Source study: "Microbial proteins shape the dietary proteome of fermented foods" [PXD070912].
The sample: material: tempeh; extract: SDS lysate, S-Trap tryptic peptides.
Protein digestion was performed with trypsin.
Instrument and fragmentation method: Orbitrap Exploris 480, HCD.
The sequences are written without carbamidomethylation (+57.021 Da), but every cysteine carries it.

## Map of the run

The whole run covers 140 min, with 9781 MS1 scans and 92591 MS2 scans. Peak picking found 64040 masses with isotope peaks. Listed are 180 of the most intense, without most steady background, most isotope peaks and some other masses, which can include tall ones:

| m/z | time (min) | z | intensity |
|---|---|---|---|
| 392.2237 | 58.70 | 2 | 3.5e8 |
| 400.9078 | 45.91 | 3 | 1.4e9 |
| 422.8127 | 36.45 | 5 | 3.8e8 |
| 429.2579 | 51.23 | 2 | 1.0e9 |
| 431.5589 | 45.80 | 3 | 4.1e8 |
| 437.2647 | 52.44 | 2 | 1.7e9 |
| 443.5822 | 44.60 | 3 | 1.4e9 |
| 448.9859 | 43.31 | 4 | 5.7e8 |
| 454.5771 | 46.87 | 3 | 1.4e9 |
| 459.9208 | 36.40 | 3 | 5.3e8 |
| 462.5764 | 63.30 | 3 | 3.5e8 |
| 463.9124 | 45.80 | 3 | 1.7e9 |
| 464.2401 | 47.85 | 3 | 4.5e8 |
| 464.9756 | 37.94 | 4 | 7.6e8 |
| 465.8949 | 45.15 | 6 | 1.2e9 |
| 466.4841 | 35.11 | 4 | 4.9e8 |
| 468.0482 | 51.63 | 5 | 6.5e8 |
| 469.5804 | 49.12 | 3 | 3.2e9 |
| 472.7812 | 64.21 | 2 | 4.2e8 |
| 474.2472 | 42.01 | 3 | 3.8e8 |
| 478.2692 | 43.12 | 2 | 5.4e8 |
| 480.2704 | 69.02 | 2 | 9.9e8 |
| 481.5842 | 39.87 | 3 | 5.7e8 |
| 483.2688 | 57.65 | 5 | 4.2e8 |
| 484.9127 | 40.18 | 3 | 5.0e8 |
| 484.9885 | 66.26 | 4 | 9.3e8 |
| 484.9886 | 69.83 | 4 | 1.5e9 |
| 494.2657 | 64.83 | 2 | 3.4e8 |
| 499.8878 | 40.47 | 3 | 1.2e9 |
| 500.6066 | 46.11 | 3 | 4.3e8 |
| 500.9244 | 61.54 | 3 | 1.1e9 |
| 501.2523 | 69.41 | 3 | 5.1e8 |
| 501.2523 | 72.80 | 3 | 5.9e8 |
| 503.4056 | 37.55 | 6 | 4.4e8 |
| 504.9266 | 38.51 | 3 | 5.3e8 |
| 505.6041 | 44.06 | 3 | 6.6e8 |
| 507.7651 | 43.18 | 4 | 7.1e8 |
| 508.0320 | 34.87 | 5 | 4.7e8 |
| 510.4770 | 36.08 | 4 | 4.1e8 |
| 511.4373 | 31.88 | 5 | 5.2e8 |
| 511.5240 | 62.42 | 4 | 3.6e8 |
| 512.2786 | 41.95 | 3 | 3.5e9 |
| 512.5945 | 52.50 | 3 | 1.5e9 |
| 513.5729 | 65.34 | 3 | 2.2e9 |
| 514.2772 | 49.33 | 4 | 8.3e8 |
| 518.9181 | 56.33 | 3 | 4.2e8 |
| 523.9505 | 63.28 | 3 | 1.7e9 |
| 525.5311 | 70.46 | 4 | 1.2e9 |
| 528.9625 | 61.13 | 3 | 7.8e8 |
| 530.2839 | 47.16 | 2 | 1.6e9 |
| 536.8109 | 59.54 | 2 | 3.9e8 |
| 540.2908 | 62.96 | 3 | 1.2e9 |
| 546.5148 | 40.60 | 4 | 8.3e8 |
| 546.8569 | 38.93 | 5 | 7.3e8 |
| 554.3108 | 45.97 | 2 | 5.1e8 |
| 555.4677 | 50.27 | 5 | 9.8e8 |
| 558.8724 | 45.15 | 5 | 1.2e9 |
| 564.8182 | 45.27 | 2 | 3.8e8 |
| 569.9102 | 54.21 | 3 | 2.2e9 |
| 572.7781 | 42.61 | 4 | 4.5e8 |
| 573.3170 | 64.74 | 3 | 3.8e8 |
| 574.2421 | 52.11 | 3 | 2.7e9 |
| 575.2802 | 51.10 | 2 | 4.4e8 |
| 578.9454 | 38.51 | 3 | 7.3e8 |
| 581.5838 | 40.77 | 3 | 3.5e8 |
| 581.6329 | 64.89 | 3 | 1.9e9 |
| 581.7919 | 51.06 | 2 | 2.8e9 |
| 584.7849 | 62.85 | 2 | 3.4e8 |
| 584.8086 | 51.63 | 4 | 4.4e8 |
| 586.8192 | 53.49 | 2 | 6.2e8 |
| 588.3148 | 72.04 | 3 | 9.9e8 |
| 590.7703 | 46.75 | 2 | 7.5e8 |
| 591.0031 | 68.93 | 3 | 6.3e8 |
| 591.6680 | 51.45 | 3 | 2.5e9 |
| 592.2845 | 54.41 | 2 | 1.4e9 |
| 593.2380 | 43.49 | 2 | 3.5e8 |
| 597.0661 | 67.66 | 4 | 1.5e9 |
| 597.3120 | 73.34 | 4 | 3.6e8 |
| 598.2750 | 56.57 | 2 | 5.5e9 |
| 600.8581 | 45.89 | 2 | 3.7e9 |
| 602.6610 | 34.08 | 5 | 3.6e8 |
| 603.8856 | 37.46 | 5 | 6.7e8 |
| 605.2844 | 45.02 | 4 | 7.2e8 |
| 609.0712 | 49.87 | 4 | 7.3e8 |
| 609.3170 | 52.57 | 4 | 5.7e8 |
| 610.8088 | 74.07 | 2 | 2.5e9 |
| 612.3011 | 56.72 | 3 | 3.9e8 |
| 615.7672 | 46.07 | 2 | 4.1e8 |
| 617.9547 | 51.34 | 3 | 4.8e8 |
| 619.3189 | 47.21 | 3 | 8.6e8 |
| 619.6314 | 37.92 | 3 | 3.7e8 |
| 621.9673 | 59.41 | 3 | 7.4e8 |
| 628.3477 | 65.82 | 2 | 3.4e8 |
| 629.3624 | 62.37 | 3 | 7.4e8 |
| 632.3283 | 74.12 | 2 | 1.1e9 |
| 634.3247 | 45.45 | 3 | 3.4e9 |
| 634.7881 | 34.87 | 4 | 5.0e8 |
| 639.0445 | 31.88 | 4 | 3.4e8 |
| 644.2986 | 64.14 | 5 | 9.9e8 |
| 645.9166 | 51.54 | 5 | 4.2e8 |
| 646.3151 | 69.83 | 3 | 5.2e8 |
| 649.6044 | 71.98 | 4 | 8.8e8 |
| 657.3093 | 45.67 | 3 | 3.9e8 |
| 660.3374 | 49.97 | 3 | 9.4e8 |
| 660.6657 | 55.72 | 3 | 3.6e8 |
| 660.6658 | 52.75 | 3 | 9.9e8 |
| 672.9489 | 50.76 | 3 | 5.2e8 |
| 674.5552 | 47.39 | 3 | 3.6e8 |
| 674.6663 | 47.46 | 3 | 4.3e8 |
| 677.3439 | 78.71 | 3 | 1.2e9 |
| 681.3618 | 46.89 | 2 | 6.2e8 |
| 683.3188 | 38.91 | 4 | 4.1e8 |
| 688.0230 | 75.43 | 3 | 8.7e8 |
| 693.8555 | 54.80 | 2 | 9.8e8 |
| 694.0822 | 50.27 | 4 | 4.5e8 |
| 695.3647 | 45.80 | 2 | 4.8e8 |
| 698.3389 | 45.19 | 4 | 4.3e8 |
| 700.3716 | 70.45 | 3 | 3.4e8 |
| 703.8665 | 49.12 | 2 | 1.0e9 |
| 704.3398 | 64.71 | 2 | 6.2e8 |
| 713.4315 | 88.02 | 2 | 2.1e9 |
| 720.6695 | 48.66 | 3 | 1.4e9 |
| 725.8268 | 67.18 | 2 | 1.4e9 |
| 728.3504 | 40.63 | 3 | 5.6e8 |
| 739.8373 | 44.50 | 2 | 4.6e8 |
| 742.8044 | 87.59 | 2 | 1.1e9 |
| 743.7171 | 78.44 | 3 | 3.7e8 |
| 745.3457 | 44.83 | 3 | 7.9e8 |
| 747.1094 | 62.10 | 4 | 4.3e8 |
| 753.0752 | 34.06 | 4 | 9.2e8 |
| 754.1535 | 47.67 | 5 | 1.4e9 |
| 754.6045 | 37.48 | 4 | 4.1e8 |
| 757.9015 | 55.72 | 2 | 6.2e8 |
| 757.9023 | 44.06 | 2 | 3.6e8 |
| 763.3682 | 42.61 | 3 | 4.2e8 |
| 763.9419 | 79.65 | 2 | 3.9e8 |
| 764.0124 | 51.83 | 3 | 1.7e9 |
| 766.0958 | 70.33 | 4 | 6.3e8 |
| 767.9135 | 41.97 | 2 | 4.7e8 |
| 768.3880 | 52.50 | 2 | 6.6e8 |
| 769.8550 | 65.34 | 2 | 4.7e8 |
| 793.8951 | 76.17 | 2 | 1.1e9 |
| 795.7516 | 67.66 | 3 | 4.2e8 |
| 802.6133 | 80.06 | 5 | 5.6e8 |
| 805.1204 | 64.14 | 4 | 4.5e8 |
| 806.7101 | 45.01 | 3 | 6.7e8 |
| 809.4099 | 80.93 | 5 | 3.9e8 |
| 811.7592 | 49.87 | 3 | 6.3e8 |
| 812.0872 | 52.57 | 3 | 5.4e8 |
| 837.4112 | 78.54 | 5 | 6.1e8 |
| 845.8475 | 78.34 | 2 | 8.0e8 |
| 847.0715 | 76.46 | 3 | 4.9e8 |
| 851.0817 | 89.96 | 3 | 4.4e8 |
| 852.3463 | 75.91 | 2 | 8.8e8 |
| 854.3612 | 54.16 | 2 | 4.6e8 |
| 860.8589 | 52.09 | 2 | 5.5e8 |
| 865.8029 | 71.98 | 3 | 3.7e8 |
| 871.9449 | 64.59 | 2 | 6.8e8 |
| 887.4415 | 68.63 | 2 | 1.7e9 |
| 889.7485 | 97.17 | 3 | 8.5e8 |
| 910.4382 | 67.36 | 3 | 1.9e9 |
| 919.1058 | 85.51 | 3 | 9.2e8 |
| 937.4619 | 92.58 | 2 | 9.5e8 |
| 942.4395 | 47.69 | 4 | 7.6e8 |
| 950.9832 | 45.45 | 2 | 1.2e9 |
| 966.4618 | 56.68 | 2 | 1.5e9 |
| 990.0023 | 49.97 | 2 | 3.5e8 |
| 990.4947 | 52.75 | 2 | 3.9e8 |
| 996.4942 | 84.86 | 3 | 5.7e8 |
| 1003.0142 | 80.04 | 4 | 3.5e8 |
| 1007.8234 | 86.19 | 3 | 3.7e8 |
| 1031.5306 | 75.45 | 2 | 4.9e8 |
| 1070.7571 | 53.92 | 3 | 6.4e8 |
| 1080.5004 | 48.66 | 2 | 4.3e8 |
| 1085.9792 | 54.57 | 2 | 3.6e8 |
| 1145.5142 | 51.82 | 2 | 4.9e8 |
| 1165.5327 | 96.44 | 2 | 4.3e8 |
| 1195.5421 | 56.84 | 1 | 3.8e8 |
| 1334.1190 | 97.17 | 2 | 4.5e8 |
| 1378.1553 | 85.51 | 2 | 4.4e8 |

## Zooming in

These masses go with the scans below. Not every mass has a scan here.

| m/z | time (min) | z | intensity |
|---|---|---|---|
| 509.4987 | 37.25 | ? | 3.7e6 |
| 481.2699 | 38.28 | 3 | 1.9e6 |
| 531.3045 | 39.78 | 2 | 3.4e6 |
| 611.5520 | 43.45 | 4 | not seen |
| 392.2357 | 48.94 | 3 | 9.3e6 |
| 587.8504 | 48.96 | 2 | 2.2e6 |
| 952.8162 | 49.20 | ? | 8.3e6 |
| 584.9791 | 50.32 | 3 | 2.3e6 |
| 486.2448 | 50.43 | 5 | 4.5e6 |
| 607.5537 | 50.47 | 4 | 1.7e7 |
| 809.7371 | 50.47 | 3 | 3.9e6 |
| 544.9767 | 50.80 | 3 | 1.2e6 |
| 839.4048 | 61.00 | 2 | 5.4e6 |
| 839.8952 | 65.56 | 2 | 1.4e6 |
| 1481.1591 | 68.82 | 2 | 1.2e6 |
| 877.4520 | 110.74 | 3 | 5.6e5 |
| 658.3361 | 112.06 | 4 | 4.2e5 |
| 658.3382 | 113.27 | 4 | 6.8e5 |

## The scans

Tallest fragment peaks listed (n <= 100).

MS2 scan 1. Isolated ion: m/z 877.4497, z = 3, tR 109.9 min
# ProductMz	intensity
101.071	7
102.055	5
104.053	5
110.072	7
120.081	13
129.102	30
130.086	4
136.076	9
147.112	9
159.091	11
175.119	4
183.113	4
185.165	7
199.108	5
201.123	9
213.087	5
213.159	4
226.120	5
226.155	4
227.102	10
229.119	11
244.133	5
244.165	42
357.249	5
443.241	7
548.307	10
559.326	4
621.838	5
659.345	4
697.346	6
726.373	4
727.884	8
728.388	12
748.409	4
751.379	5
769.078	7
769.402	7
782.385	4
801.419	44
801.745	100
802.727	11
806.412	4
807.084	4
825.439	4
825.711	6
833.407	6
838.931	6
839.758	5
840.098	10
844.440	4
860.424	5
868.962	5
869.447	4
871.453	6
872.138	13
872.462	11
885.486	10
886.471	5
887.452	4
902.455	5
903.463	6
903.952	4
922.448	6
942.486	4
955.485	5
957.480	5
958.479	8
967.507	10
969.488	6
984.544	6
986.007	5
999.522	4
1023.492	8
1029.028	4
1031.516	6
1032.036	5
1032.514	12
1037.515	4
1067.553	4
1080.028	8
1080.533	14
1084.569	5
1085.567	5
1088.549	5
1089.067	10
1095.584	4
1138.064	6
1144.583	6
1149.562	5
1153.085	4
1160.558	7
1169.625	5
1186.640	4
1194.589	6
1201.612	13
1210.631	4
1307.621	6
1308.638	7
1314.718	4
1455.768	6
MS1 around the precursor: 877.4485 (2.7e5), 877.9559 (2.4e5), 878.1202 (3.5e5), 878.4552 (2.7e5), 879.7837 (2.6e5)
Peak assignments: 102.055 [E immonium], 104.053 [M immonium], 120.081 [F immonium], 129.102 [y1-H2O], 130.086 [y1-NH3], 147.112 [y1], 201.123 [a2], 226.155 [y2-H2O], 229.119 [b2], 244.165 [y2], 357.249 [y3], 559.326 [y5], 697.346 [b6], 782.385 [y14 2+], 825.439 [b7], 838.931 [y15 2+], 871.453 [precursor-H2O 3+], 902.455 [y8], 903.463 [y16 2+], 922.448 [b16 2+], 958.479 [y17-H2O 2+], 967.507 [y17 2+], 1023.492 [y18-NH3 2+], 1031.516 [y9], 1032.036 [y18 2+], 1067.553 [b9], 1088.549 [y19 2+], 1144.583 [y20-NH3 2+], 1153.085 [y20 2+], 1160.558 [y10], 1201.612 [y21 2+], 1307.621 [y11]
Sequences that fit:
1. IDPELEKEIGAKFEEDLDAMLPK (confidence 0.99)

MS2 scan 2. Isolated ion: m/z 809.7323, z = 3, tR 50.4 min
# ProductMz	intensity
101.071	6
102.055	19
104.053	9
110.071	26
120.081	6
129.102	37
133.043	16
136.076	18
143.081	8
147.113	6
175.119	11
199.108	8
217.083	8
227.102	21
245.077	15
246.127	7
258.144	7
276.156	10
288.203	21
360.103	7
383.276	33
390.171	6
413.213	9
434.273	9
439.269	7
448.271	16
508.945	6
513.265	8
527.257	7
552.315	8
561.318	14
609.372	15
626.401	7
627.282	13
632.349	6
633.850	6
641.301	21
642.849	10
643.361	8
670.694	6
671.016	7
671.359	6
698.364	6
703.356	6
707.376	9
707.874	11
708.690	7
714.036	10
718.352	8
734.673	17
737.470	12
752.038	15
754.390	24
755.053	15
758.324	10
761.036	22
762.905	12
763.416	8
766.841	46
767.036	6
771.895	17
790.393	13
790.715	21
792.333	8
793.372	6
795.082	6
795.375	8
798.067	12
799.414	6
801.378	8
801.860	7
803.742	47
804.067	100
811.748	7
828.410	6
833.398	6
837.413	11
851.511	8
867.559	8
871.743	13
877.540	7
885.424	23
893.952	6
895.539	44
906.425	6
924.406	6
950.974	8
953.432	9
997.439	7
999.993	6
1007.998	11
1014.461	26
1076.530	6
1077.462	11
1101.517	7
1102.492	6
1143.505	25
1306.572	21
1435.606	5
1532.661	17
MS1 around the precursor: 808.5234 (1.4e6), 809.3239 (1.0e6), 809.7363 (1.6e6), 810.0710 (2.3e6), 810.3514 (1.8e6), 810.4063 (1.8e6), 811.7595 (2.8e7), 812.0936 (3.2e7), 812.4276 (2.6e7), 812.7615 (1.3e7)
Peak assignments: 102.055 [E immonium], 104.053 [M immonium], 110.071 [H immonium], 129.102 [y1-H2O], 136.076 [Y immonium], 147.113 [y1], 199.108 [TP internal], 227.102 [PE internal], 258.144 [y2-H2O], 276.156 [y2], 383.276 [b3], 413.213 [y3], 439.269 [b8-H2O 2+], 448.271 [b8 2+], 513.265 [PEKGT internal], 527.257 [y4], 552.315 [b10-H2O 2+], 561.318 [b10 2+], 609.372 [b5], 633.850 [b11-H2O 2+], 641.301 [y5], 642.849 [b11 2+], 698.364 [b12-H2O 2+], 707.376 [b12 2+], 707.874 [b12 2+ 13C], 737.470 [b6], 754.390 [y6], 758.324 [y12-NH3 2+], 766.841 [y12 2+], 771.895 [b13 2+], 803.742 [precursor-H2O 3+], 804.067 [precursor-NH3 3+], 828.410 [b14-H2O 2+], 837.413 [b14 2+], 877.540 [b8-H2O], 885.424 [y7], 893.952 [b15 2+], 895.539 [b8], 950.974 [b16 2+], 997.439 [y8-NH3], 1007.998 [b17 2+], 1014.461 [y8], 1076.530 [b18 2+], 1143.505 [y9], 1306.572 [y10], 1435.606 [y11], 1532.661 [y12]
Sequences that fit:
1. RLLPEKGTPEYEEMINNHEK (confidence 0.90)

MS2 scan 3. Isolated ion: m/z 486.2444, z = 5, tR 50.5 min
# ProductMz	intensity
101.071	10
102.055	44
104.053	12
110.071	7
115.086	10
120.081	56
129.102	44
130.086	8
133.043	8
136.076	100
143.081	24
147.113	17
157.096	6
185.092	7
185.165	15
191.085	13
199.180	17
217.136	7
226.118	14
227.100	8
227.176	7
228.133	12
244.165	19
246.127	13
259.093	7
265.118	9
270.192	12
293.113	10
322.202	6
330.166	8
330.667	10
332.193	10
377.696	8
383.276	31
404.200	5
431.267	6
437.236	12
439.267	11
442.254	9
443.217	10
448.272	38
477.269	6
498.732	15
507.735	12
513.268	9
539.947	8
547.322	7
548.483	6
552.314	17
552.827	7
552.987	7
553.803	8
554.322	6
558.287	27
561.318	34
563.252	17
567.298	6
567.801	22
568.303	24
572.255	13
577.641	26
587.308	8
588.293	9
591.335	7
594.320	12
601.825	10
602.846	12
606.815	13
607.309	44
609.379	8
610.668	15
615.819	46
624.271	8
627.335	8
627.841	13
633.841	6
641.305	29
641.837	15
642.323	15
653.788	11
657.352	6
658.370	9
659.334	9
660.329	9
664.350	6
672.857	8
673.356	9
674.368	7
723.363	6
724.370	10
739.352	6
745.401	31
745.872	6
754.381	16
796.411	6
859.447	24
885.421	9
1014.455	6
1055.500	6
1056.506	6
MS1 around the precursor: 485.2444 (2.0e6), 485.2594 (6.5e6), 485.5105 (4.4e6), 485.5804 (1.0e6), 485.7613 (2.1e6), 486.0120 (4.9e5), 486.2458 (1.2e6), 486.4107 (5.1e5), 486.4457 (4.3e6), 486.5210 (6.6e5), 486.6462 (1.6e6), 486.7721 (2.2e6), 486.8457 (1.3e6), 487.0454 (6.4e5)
The same neutral mass as scan 2, in a different charge state and at about the same time. Shared peaks include that scan's b5, b8 2+, b10 2+, y1, y5, y6, y7 and y8.
Peak assignments: 102.055 [E immonium], 104.053 [M immonium], 110.071 [H immonium], 129.102 [y1-H2O], 130.086 [y1-NH3], 136.076 [Y immonium], 147.113 [y1], 270.192 [b2], 377.696 [y6 2+], 383.276 [b3], 439.267 [b8-H2O 2+], 443.217 [y7 2+], 448.272 [b8 2+], 498.732 [y8-H2O 2+], 507.735 [y8 2+], 513.268 [PEKGT internal], 552.314 [b10-H2O 2+], 561.318 [b10 2+], 563.252 [y9-H2O 2+], 572.255 [y9 2+], 609.379 [b5], 624.271 [y5-NH3], 633.841 [b11-H2O 2+], 641.305 [y5], 653.788 [y10 2+], 754.381 [y6], 885.421 [y7], 1014.455 [y8]
Sequences that fit:
1. RLLPEKGTPEYEEMINNHEK (confidence 0.99)

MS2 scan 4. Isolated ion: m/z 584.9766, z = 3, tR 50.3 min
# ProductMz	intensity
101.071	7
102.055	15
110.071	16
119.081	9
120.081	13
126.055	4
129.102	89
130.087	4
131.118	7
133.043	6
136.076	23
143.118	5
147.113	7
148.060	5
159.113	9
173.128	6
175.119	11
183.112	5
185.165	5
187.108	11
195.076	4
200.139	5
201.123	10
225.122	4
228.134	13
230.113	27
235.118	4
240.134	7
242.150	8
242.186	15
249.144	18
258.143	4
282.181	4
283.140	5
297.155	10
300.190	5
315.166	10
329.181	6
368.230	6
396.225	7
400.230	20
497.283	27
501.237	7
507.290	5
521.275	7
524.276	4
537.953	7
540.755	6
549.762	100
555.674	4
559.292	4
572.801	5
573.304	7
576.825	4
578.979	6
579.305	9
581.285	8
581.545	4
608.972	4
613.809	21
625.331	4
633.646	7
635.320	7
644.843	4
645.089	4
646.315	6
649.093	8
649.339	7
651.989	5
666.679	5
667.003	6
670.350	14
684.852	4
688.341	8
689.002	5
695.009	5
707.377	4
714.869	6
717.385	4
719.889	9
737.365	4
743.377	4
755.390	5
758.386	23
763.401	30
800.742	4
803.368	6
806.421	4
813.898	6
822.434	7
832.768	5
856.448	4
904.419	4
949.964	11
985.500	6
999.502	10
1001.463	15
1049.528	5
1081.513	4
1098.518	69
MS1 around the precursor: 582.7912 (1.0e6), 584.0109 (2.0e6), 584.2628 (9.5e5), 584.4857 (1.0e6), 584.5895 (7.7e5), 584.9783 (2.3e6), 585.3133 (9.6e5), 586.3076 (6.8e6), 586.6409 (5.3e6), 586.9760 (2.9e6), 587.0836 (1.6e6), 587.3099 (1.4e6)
Peak assignments: 101.071 [Q immonium], 102.055 [E immonium], 175.119 [y1], 200.139 [a3], 228.134 [b3], 240.134 [GLS-H2O internal], 258.143 [GLS internal], 282.181 [LSV-H2O internal], 297.155 [b4-H2O], 300.190 [LSV internal], 315.166 [b4], 396.225 [b5-H2O], 501.237 [y8 2+], 540.755 [y9-H2O 2+], 549.762 [y9 2+], 559.292 [y4], 578.979 [precursor-H2O 3+], 579.305 [precursor-NH3 3+], 613.809 [y10 2+], 670.350 [y11 2+], 688.341 [y5], 719.889 [y12 2+], 763.401 [y13 2+], 803.368 [y6], 904.419 [y7], 1001.463 [y8], 1098.518 [y9]
Sequences that fit:
1. GGLSVIKPPTDEQQQR (confidence 0.99)

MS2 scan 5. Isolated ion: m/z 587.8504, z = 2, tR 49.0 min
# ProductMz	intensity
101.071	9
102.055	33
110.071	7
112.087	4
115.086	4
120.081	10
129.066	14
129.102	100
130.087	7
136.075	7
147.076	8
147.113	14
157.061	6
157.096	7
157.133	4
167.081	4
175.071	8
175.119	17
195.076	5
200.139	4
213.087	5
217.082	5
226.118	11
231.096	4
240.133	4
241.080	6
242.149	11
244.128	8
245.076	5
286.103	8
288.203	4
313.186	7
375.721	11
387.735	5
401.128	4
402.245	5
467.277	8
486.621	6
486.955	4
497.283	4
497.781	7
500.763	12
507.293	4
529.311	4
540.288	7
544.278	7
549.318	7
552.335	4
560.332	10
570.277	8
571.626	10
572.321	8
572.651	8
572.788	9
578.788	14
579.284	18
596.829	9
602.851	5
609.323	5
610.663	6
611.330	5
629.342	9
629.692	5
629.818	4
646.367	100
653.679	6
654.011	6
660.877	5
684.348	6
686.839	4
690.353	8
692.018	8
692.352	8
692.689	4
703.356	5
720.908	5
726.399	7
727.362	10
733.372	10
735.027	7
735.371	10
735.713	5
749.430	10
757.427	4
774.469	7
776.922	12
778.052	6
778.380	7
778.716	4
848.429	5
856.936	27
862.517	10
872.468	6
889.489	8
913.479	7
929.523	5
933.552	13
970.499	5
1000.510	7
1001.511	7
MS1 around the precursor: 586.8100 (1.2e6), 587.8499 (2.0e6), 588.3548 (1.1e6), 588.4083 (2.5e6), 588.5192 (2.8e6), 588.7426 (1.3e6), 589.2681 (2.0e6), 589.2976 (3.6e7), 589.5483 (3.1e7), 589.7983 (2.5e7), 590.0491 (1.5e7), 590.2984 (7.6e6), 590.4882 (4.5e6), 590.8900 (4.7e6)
Peak assignments: 101.071 [a2], 120.081 [F immonium], 129.066 [b2], 129.102 [y1-H2O], 130.087 [y1-NH3], 147.113 [y1], 242.149 [b3], 313.186 [b4], 467.277 [y8 2+], 507.293 [y4], 552.335 [y10 2+], 749.430 [y6], 862.517 [y7], 929.523 [b9], 933.552 [y8]
Sequences that fit:
1. AGIALNKNFVK (confidence 0.90)

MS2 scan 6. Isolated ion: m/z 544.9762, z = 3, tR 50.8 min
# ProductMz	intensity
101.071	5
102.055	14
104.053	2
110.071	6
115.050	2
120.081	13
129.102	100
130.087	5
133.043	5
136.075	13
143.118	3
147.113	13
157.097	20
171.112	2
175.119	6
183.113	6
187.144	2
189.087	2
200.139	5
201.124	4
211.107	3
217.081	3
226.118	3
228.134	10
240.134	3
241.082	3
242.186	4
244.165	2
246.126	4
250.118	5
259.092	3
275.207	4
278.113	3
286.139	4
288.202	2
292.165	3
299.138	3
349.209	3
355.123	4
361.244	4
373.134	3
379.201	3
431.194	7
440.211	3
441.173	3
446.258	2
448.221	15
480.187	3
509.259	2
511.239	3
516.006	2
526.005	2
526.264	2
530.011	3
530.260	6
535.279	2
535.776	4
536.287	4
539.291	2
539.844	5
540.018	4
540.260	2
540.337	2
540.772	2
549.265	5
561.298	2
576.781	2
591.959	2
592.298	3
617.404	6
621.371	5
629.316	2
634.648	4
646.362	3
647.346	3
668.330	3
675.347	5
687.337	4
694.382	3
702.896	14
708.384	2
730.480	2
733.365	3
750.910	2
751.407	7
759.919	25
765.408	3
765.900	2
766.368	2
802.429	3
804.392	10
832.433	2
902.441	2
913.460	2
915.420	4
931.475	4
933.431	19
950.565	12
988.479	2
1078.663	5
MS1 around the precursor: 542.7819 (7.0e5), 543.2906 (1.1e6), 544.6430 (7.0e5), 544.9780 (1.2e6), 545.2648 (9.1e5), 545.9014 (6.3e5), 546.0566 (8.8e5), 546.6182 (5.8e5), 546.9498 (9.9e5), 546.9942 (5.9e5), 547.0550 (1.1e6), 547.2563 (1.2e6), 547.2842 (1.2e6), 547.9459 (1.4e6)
Peak assignments: 101.071 [Q immonium], 129.102 [y1-H2O], 130.087 [y1-NH3], 136.075 [Y immonium], 147.113 [y1], 200.139 [a2], 211.107 [b2-NH3], 228.134 [b2], 275.207 [y2], 441.173 [NYY internal], 617.404 [y5], 621.371 [y10 2+], 694.382 [y11-NH3 2+], 702.896 [y11 2+], 730.480 [y6], 750.910 [y12-H2O 2+], 751.407 [y12-NH3 2+], 759.919 [y12 2+], 902.441 [b7], 950.565 [y8], 1078.663 [y9]
Sequences that fit:
1. INYYKGYLTQLKK picked at isotope +1 (confidence 0.99)

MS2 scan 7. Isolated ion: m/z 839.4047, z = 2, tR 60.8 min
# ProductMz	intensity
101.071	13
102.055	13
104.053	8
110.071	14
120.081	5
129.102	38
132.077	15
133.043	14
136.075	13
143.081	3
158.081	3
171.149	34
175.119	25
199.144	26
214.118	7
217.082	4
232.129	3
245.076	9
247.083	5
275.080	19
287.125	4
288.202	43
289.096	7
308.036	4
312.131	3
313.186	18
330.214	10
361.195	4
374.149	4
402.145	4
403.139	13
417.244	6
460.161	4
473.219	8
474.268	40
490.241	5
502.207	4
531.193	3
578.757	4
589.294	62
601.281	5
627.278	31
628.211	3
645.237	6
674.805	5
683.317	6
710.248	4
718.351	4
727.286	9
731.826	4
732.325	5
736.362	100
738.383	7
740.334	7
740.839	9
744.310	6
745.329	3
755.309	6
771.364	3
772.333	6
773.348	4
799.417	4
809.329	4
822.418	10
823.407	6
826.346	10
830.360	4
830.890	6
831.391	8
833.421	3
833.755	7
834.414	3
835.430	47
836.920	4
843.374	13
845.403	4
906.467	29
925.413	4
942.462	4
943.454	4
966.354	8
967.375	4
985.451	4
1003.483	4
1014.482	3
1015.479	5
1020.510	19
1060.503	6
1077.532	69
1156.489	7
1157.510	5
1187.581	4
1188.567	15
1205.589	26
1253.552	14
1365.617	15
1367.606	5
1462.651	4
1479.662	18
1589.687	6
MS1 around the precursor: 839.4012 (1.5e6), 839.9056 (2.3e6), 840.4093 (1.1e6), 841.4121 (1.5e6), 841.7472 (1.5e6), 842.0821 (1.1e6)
Peak assignments: 101.071 [Q immonium], 102.055 [E immonium], 120.081 [F immonium], 133.043 [C(cam) immonium], 171.149 [a2], 175.119 [y1], 199.144 [b2], 214.118 [VN internal], 247.083 [NC-CO internal], 275.080 [NC internal], 288.202 [y2], 289.096 [CQ internal], 313.186 [b3], 374.149 [VNC internal], 403.139 [NCQ internal], 417.244 [y3], 460.161 [NCQG internal], 473.219 [b4], 474.268 [y4], 502.207 [VNCQ internal], 589.294 [y5], 601.281 [b5], 674.805 [y12-NH3 2+], 683.317 [y12 2+], 718.351 [y6-H2O], 731.826 [y13-NH3 2+], 732.325 [y13-NH3 2+ 13C], 736.362 [y6], 740.334 [y13 2+], 740.839 [y13 2+ 13C], 755.309 [b7-NH3], 772.333 [b7], 826.346 [b8-NH3], 830.890 [precursor-NH3 2+], 831.391 [precursor-NH3 2+ 13C], 835.430 [y7], 843.374 [b8], 906.467 [y8], 925.413 [b9-NH3], 1003.483 [y9-NH3], 1020.510 [y9], 1060.503 [y10-NH3], 1077.532 [y10], 1187.581 [y11-H2O], 1188.567 [y11-NH3], 1205.589 [y11], 1365.617 [y12], 1479.662 [y13]
Sequences that fit:
1. VVNCQGNAVFDGELR (confidence 0.99)

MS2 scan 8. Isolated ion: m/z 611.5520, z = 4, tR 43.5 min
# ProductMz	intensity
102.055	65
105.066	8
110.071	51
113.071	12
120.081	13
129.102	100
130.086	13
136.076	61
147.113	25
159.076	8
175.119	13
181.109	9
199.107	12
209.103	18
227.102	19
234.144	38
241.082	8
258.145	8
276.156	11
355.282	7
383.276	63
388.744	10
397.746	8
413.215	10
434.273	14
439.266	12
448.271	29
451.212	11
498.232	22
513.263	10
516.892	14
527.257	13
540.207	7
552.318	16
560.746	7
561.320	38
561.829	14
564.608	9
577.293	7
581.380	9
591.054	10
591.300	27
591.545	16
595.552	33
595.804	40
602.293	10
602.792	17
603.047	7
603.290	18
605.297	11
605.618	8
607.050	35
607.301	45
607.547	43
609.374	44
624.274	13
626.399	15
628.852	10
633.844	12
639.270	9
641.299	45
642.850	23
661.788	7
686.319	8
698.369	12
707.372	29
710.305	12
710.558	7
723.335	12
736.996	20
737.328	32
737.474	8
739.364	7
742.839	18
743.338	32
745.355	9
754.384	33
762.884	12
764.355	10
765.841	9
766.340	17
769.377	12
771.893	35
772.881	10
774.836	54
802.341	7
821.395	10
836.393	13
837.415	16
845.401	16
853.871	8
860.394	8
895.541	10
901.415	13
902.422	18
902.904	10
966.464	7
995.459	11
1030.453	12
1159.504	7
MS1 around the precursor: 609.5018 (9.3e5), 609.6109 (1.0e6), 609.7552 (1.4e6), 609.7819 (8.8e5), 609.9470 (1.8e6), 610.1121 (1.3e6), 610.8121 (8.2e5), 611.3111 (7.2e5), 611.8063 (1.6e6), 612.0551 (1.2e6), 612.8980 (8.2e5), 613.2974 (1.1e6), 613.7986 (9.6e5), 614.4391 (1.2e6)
Compared with scan 3, the neutral mass is about 15.99 Da heavier. Recurring here: that scan's b3, b5, b8 2+, b10 2+, y1, y5 and y6. Moved by the same mass, divided by the ion's charge: that scan's y7 to 901.415, y7 2+ to 451.212, y8 to 1030.453, y10 2+ to 661.788.
Peak assignments: 102.055 [E immonium], 110.071 [H immonium], 129.102 [y1-H2O], 130.086 [y1-NH3], 136.076 [Y immonium], 147.113 [y1], 159.076 [GT internal], 199.107 [TP internal], 227.102 [PE internal], 258.145 [y2-H2O], 276.156 [y2], 355.282 [a3], 383.276 [b3], 388.744 [b7-H2O 2+], 397.746 [b7 2+], 413.215 [y3], 439.266 [b8-H2O 2+], 448.271 [b8 2+], 451.212 [y7 2+], 513.263 [PEKGT internal], 516.892 [y12 3+], 527.257 [y4], 552.318 [b10-H2O 2+], 561.320 [b10 2+], 581.380 [a5], 595.552 [precursor-CH4SO 4+], 595.804 [precursor-CH4SO 4+ 13C], 607.050 [precursor-H2O 4+], 607.301 [precursor-NH3 4+], 607.547 [precursor-NH3 4+ 13C], 609.374 [b5], 624.274 [y5-NH3], 633.844 [b11-H2O 2+], 641.299 [y5], 642.850 [b11 2+], 661.788 [y10 2+], 698.369 [b12-H2O 2+], 707.372 [b12 2+], 742.839 [y12-CH4SO 2+], 754.384 [y6], 762.884 [b13-H2O 2+], 771.893 [b13 2+], 774.836 [y12 2+], 837.415 [y7-CH4SO], 853.871 [y14 2+], 895.541 [b8], 901.415 [y7], 966.464 [y8-CH4SO], 1030.453 [y8], 1159.504 [y9]
Sequences that fit:
1. RLLPEKGTPEYEEM(+15.99)INNHEK (confidence 0.99)
Looks chimeric with: HASDEVYLGQRDNPHWTSDSK, charge 4, m/z 611.28; its peaks: 209.103 [b2], 234.144 [y2], 540.207 [b5], 639.270 [b6], 723.335 [y6], 802.341 [b7], 860.394 [y7]

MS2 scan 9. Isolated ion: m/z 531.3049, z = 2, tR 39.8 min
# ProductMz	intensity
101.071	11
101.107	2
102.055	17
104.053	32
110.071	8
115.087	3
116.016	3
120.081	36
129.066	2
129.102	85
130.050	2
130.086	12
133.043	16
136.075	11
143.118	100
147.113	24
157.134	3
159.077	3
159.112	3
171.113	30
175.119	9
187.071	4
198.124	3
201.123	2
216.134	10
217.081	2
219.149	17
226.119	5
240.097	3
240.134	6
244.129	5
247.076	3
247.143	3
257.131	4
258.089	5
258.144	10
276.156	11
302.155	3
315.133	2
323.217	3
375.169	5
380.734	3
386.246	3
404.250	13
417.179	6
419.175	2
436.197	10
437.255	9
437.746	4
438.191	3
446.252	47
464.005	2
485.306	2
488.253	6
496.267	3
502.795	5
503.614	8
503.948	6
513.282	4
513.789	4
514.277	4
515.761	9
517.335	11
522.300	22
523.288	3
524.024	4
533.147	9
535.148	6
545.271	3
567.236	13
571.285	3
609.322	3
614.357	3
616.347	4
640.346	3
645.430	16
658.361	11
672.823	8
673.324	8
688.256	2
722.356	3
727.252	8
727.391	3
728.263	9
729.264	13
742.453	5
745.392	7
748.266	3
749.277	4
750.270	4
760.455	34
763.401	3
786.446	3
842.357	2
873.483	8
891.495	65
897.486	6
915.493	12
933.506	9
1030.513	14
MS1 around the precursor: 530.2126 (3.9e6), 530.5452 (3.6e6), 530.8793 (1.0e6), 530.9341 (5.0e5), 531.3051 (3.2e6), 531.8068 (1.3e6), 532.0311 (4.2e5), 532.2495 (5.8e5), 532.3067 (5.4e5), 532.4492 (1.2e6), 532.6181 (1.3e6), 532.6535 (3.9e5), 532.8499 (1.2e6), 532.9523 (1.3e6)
Peak assignments: 101.107 [K immonium], 102.055 [E immonium], 104.053 [M immonium], 129.102 [y1-H2O], 130.086 [y1-NH3], 143.118 [a2], 147.113 [y1], 171.113 [b2], 216.134 [DK-CO internal], 244.129 [DK internal], 247.076 [MD internal], 258.144 [y2-H2O], 276.156 [y2], 302.155 [b3], 323.217 [y5 2+], 375.169 [MDK internal], 380.734 [y6 2+], 386.246 [y3-H2O], 404.250 [y3], 417.179 [b4], 446.252 [y7 2+], 485.306 [DKIK internal], 488.253 [IMDK internal], 502.795 [y8 2+], 517.335 [y4], 522.300 [precursor-H2O 2+], 545.271 [b5], 640.346 [b6-H2O], 645.430 [y5], 658.361 [b6], 742.453 [y6-H2O], 760.455 [y6], 786.446 [b7], 873.483 [y7-H2O], 891.495 [y7], 897.486 [b8-H2O], 915.493 [b8]
Sequences that fit:
1. GIMDKIKEK (confidence 0.99)

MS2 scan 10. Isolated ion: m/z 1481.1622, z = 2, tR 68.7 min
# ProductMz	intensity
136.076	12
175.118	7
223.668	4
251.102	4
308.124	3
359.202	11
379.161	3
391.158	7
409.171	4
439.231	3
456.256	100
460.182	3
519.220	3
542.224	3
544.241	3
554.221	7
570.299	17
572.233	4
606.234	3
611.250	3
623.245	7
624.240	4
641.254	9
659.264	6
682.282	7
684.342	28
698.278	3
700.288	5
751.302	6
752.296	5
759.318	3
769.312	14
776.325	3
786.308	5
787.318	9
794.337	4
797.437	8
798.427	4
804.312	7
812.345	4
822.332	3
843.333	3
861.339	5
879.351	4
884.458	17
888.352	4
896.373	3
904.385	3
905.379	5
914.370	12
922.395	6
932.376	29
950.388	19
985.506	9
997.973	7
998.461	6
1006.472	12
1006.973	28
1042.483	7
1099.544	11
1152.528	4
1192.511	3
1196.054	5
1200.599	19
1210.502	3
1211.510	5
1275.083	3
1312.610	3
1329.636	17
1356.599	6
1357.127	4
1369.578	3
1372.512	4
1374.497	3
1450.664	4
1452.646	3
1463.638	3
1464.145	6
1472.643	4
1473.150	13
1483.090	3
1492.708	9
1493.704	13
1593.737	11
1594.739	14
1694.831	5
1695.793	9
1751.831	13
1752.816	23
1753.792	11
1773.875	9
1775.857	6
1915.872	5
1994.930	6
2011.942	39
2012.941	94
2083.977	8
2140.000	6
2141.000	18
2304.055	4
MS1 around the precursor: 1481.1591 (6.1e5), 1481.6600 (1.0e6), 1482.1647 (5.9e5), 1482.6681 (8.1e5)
Peak assignments: 136.076 [Y immonium], 175.118 [y1], 251.102 [b2], 308.124 [SYG internal], 359.202 [y3], 379.161 [SYGA internal], 409.171 [SYGT internal], 439.231 [y4-NH3], 456.256 [y4], 544.241 [a5], 554.221 [b5-H2O], 570.299 [y5], 572.233 [b5], 641.254 [b6-H2O], 659.264 [b6], 684.342 [y6], 794.337 [a7], 797.437 [y7], 804.312 [b7-H2O], 822.332 [b7], 861.339 [b8-H2O], 879.351 [b8], 884.458 [y8], 922.395 [a9], 932.376 [b9-H2O], 950.388 [b9], 985.506 [y9], 997.973 [y18-NH3 2+], 1006.472 [y18 2+], 1099.544 [y10], 1192.511 [b11-H2O], 1200.599 [y11], 1210.502 [b11], 1312.610 [y12-NH3], 1329.636 [y12], 1472.643 [precursor-NH3 2+], 1473.150 [precursor-NH3 2+ 13C], 1492.708 [y13], 1493.704 [y13 13C], 1593.737 [y14], 1594.739 [y14 13C], 1751.831 [y16], 1994.930 [y18-NH3], 2011.942 [y18], 2140.000 [y20]
Sequences that fit:
1. YSYGTSYGAPYGTTYETNTSINNPPSR (confidence 0.99)

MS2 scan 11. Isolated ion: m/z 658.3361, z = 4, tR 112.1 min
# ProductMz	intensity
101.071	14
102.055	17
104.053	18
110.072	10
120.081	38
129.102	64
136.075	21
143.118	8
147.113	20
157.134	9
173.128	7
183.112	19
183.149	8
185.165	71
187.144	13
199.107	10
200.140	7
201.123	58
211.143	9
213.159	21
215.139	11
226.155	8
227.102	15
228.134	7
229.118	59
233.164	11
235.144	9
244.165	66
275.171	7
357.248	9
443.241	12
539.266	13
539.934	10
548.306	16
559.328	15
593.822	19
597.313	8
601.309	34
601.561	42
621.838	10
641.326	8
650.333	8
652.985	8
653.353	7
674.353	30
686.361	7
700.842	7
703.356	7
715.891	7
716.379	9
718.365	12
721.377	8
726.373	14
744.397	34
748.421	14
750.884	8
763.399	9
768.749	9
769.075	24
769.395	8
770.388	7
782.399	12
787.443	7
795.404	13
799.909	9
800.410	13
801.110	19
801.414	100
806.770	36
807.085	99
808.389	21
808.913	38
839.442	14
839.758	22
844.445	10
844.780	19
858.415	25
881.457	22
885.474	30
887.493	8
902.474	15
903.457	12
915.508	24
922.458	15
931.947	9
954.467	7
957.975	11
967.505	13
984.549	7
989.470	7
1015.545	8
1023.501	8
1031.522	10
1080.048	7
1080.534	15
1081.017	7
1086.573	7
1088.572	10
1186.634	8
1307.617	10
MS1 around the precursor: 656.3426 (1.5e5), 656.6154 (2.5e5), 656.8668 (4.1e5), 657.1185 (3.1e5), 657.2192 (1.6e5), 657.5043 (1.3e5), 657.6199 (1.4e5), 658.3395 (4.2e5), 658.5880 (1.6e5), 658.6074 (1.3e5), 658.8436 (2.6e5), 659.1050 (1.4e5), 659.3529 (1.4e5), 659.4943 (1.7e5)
Same neutral mass as scan 1, in a different charge state, but 2 min later. Recurring here: that scan's y5, y8, y9, y11, y14 2+, y16 2+, y17 2+ and y19 2+.
Peak assignments: 102.055 [E immonium], 104.053 [M immonium], 120.081 [F immonium], 129.102 [y1-H2O], 147.113 [y1], 201.123 [a2], 226.155 [y2-H2O], 229.118 [b2], 244.165 [y2], 357.248 [y3], 559.328 [y5], 601.309 [y21 4+], 601.561 [y21 4+ 13C], 652.985 [b17 3+], 653.353 [b12-H2O 2+], 674.353 [y6], 718.365 [y12 2+], 726.373 [PELEKE internal], 782.399 [y14 2+], 787.443 [y7], 800.410 [b14 2+], 801.414 [y21 3+], 839.758 [y22 3+], 902.474 [y8], 903.457 [y16 2+], 922.458 [b16 2+], 954.467 [b8], 967.505 [y17 2+], 1023.501 [y18-NH3 2+], 1031.522 [y9], 1080.048 [y19-NH3 2+], 1088.572 [y19 2+], 1307.617 [y11]
Sequences that fit:
1. IDPELEKEIGAKFEEDLDAMLPK (confidence 0.99)

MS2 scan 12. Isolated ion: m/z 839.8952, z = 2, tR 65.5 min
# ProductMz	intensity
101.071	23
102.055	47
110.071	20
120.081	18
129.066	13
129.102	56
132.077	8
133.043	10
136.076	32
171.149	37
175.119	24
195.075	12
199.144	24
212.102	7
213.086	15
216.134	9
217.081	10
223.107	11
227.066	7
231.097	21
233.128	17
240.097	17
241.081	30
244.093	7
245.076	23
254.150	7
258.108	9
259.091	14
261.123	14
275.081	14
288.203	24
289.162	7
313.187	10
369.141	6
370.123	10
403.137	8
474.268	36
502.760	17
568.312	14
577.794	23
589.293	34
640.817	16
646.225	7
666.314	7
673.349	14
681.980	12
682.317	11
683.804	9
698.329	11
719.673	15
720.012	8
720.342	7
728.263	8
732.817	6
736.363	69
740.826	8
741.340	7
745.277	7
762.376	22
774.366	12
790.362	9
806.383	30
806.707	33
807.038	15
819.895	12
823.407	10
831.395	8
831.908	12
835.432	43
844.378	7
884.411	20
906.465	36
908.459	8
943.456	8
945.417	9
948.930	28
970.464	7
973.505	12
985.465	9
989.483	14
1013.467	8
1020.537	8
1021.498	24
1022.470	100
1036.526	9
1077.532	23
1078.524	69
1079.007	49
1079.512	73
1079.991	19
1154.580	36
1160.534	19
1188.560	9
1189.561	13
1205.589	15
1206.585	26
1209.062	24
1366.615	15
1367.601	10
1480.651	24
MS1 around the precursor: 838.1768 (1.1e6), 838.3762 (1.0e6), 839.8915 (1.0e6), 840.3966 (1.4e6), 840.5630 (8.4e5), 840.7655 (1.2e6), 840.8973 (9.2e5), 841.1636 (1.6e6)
Relative to scan 7, this peptide measures about 0.98 Da heavier. Shared peaks include scan 7's b3, y1, y2, y4, y5, y6, y7 and y8. Shifted by that mass, divided by the ion's charge: scan 7's y9 to 1021.498, y10 to 1078.524, y11 to 1206.585, y12 to 1366.615, y12 2+ to 683.804.
Peak assignments: 101.071 [Q immonium], 102.055 [E immonium], 120.081 [F immonium], 133.043 [C(cam) immonium], 171.149 [a2], 175.119 [y1], 199.144 [b2], 244.093 [GN(+0.98)A internal], 288.203 [y2], 313.187 [b3], 403.137 [NCQ internal], 474.268 [y4], 589.293 [y5], 683.804 [y12 2+], 736.363 [y6], 740.826 [y13 2+], 790.362 [y14 2+], 831.395 [precursor-NH3 2+], 835.432 [y7], 906.465 [y8], 1021.498 [y9], 1078.524 [y10], 1188.560 [y11-H2O], 1189.561 [y11-NH3], 1206.585 [y11], 1366.615 [y12], 1480.651 [y13]
Sequences that fit:
1. VVNCQGN(+0.98)AVFDGELR (confidence 0.99)

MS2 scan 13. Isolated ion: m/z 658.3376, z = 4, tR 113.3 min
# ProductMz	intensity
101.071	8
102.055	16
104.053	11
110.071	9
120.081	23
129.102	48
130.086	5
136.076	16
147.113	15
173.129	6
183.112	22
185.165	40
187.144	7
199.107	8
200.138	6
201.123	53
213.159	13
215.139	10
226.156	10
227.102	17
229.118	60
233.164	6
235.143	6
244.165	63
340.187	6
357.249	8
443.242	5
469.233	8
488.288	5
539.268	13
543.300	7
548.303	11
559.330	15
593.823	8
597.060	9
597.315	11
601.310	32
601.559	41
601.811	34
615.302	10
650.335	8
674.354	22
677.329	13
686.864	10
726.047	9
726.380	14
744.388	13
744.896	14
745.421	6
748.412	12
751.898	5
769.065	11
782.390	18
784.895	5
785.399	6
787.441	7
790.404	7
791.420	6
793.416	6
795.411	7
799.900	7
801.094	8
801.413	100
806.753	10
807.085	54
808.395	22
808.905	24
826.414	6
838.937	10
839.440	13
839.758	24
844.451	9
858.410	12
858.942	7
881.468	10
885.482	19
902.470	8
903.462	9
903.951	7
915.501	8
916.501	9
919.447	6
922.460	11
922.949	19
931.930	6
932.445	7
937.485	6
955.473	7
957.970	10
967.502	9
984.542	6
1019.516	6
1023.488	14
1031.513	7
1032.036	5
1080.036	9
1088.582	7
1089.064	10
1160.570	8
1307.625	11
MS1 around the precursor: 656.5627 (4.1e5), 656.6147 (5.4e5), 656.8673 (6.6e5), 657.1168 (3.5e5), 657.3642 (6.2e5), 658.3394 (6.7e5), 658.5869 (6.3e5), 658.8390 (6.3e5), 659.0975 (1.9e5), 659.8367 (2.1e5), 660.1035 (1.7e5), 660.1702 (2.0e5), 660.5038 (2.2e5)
Same neutral mass as scan 1, in a different charge state, but 3 min later. Shared peaks include that scan's y9, y10, y11, y14 2+, y15 2+, y16 2+, y17 2+ and y18 2+.
Peak assignments: 102.055 [E immonium], 104.053 [M immonium], 120.081 [F immonium], 129.102 [y1-H2O], 130.086 [y1-NH3], 147.113 [y1], 199.107 [PE-CO internal], 200.138 [AK internal], 201.123 [a2], 226.156 [y2-H2O], 227.102 [PE internal], 229.118 [b2], 244.165 [y2], 340.187 [PEL internal], 357.249 [y3], 469.233 [b8-NH3 2+], 488.288 [y4], 559.330 [y5], 601.310 [y21 4+], 601.559 [y21 4+ 13C], 601.811 [y21 4+ 13C2], 615.302 [b16 3+], 674.354 [y6], 726.047 [y19 3+], 726.380 [y19 3+ 13C], 769.065 [y20 3+], 782.390 [y14 2+], 787.441 [y7], 791.420 [b14-H2O 2+], 801.413 [y21 3+], 808.395 [b7-NH3], 838.937 [y15 2+], 839.440 [y15 2+ 13C], 839.758 [y22 3+], 902.470 [y8], 903.462 [y16 2+], 922.460 [b16 2+], 967.502 [y17 2+], 1031.513 [y9], 1032.036 [y18 2+], 1080.036 [y19-NH3 2+], 1088.582 [y19 2+], 1160.570 [y10], 1307.625 [y11]
Sequences that fit:
1. IDPELEKEIGAKFEEDLDAMLPK (confidence 0.99)

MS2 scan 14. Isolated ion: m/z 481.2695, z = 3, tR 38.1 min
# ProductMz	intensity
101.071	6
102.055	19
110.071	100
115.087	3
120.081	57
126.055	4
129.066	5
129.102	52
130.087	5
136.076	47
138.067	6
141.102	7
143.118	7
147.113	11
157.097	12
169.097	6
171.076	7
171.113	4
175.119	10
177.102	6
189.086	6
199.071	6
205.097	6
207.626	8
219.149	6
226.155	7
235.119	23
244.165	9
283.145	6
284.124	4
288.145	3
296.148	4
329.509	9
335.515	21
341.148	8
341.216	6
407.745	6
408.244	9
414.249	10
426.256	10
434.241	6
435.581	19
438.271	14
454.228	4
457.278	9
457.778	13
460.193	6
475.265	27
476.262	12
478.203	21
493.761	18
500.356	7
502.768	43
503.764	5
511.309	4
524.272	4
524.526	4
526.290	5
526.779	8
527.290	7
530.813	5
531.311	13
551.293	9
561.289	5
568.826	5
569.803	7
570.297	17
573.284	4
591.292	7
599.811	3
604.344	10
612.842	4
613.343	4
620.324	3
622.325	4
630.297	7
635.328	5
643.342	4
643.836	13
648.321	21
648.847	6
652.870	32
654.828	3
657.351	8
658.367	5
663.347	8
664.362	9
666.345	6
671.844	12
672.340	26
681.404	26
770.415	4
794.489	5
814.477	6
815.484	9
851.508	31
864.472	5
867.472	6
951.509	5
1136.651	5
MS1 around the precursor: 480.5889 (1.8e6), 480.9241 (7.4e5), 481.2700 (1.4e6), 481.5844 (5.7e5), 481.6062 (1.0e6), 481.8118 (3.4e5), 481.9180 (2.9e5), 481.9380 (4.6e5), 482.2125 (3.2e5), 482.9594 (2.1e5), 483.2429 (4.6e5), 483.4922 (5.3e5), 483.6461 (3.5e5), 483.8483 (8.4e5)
Peak assignments: 110.071 [H immonium], 129.102 [y1-H2O], 130.087 [y1-NH3], 141.102 [PA-CO internal], 147.113 [y1], 169.097 [PA internal], 171.113 [y3 2+], 226.155 [y2-H2O], 235.119 [b2], 244.165 [y2], 284.124 [PAD internal], 288.145 [b3-H2O], 296.148 [b6 2+], 341.148 [PADG internal], 341.216 [y3], 414.249 [GISR internal], 426.256 [y8 2+], 435.581 [y13 3+], 438.271 [y4], 454.228 [PADGI internal], 460.193 [b5-H2O], 475.265 [precursor-H2O 3+], 478.203 [b5], 493.761 [b10-H2O 2+], 502.768 [b10 2+], 511.309 [y10 2+], 551.293 [b11 2+], 568.826 [y11 2+], 573.284 [b6-H2O], 591.292 [b6], 604.344 [y12 2+], 630.297 [b7-H2O], 652.870 [y13 2+], 681.404 [y6], 794.489 [y7], 851.508 [y8], 1136.651 [y11]
Sequences that fit:
1. HPADGIGISRPPPK (confidence 0.99)

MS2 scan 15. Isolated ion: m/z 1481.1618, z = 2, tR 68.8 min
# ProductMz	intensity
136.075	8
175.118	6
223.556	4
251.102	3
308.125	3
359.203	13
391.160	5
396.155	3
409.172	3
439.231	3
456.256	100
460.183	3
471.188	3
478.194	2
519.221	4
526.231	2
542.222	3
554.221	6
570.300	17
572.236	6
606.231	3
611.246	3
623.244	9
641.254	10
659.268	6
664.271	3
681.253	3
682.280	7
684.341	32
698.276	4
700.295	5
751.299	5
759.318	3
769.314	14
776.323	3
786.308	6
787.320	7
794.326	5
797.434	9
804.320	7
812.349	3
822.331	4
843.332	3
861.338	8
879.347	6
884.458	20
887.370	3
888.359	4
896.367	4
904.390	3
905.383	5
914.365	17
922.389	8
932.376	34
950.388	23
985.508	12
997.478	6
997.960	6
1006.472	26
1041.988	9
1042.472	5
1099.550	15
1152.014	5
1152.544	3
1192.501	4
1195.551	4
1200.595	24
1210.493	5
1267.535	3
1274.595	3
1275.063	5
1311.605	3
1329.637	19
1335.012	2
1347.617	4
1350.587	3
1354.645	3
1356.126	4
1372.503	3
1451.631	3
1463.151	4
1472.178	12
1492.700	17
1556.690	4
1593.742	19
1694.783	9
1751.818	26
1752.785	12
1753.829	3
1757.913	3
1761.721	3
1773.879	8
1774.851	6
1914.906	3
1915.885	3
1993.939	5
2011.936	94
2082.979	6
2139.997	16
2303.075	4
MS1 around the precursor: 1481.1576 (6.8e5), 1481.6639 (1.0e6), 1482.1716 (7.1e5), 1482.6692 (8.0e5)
Same precursor as scan 10 and at about the same time. Recurring here: scan 10's y11, y12, y13, y14, y16, y18, y18 2+ and y20.
Peak assignments: 136.075 [Y immonium], 175.118 [y1], 251.102 [b2], 308.125 [SYG internal], 359.203 [y3], 396.155 [b3-H2O], 409.172 [SYGT internal], 439.231 [y4-NH3], 456.256 [y4], 471.188 [b4], 554.221 [b5-H2O], 570.300 [y5], 572.236 [b5], 641.254 [b6-H2O], 659.268 [b6], 684.341 [y6], 797.434 [y7], 804.320 [b7-H2O], 822.331 [b7], 861.338 [b8-H2O], 879.347 [b8], 884.458 [y8], 922.389 [a9], 932.376 [b9-H2O], 950.388 [b9], 985.508 [y9], 997.478 [y18-H2O 2+], 997.960 [y18-NH3 2+], 1006.472 [y18 2+], 1041.988 [y19 2+], 1099.550 [y10], 1192.501 [b11-H2O], 1195.551 [y22 2+], 1200.595 [y11], 1210.493 [b11], 1267.535 [b12], 1274.595 [y24 2+], 1329.637 [y12], 1347.617 [y25-NH3 2+], 1356.126 [y25 2+], 1492.700 [y13], 1593.742 [y14], 1694.783 [y15], 1751.818 [y16], 1761.721 [b16], 1914.906 [y17], 1993.939 [y18-H2O], 2011.936 [y18], 2082.979 [y19], 2139.997 [y20], 2303.075 [y21]
Sequences that fit:
1. YSYGTSYGAPYGTTYETNTSINNPPSR (confidence 0.99)

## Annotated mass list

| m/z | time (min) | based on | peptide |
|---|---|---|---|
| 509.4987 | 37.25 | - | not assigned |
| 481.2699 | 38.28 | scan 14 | HPADGIGISRPPPK |
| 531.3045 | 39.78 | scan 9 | GIMDKIKEK |
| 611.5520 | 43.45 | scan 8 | RLLPEKGTPEYEEM(+15.99)INNHEK |
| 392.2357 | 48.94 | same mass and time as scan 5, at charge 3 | AGIALNKNFVK |
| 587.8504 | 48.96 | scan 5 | AGIALNKNFVK |
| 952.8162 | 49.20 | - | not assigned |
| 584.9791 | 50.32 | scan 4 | GGLSVIKPPTDEQQQR |
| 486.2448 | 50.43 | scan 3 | RLLPEKGTPEYEEMINNHEK |
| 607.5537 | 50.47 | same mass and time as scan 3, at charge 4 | RLLPEKGTPEYEEMINNHEK |
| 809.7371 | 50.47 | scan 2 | RLLPEKGTPEYEEMINNHEK |
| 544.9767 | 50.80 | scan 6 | INYYKGYLTQLKK picked at isotope +1 |
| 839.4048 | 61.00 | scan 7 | VVNCQGNAVFDGELR |
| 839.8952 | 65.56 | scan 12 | VVNCQGN(+0.98)AVFDGELR |
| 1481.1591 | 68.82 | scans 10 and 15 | YSYGTSYGAPYGTTYETNTSINNPPSR |
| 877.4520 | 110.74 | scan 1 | IDPELEKEIGAKFEEDLDAMLPK |
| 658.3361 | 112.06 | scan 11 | IDPELEKEIGAKFEEDLDAMLPK |
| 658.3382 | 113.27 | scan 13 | IDPELEKEIGAKFEEDLDAMLPK |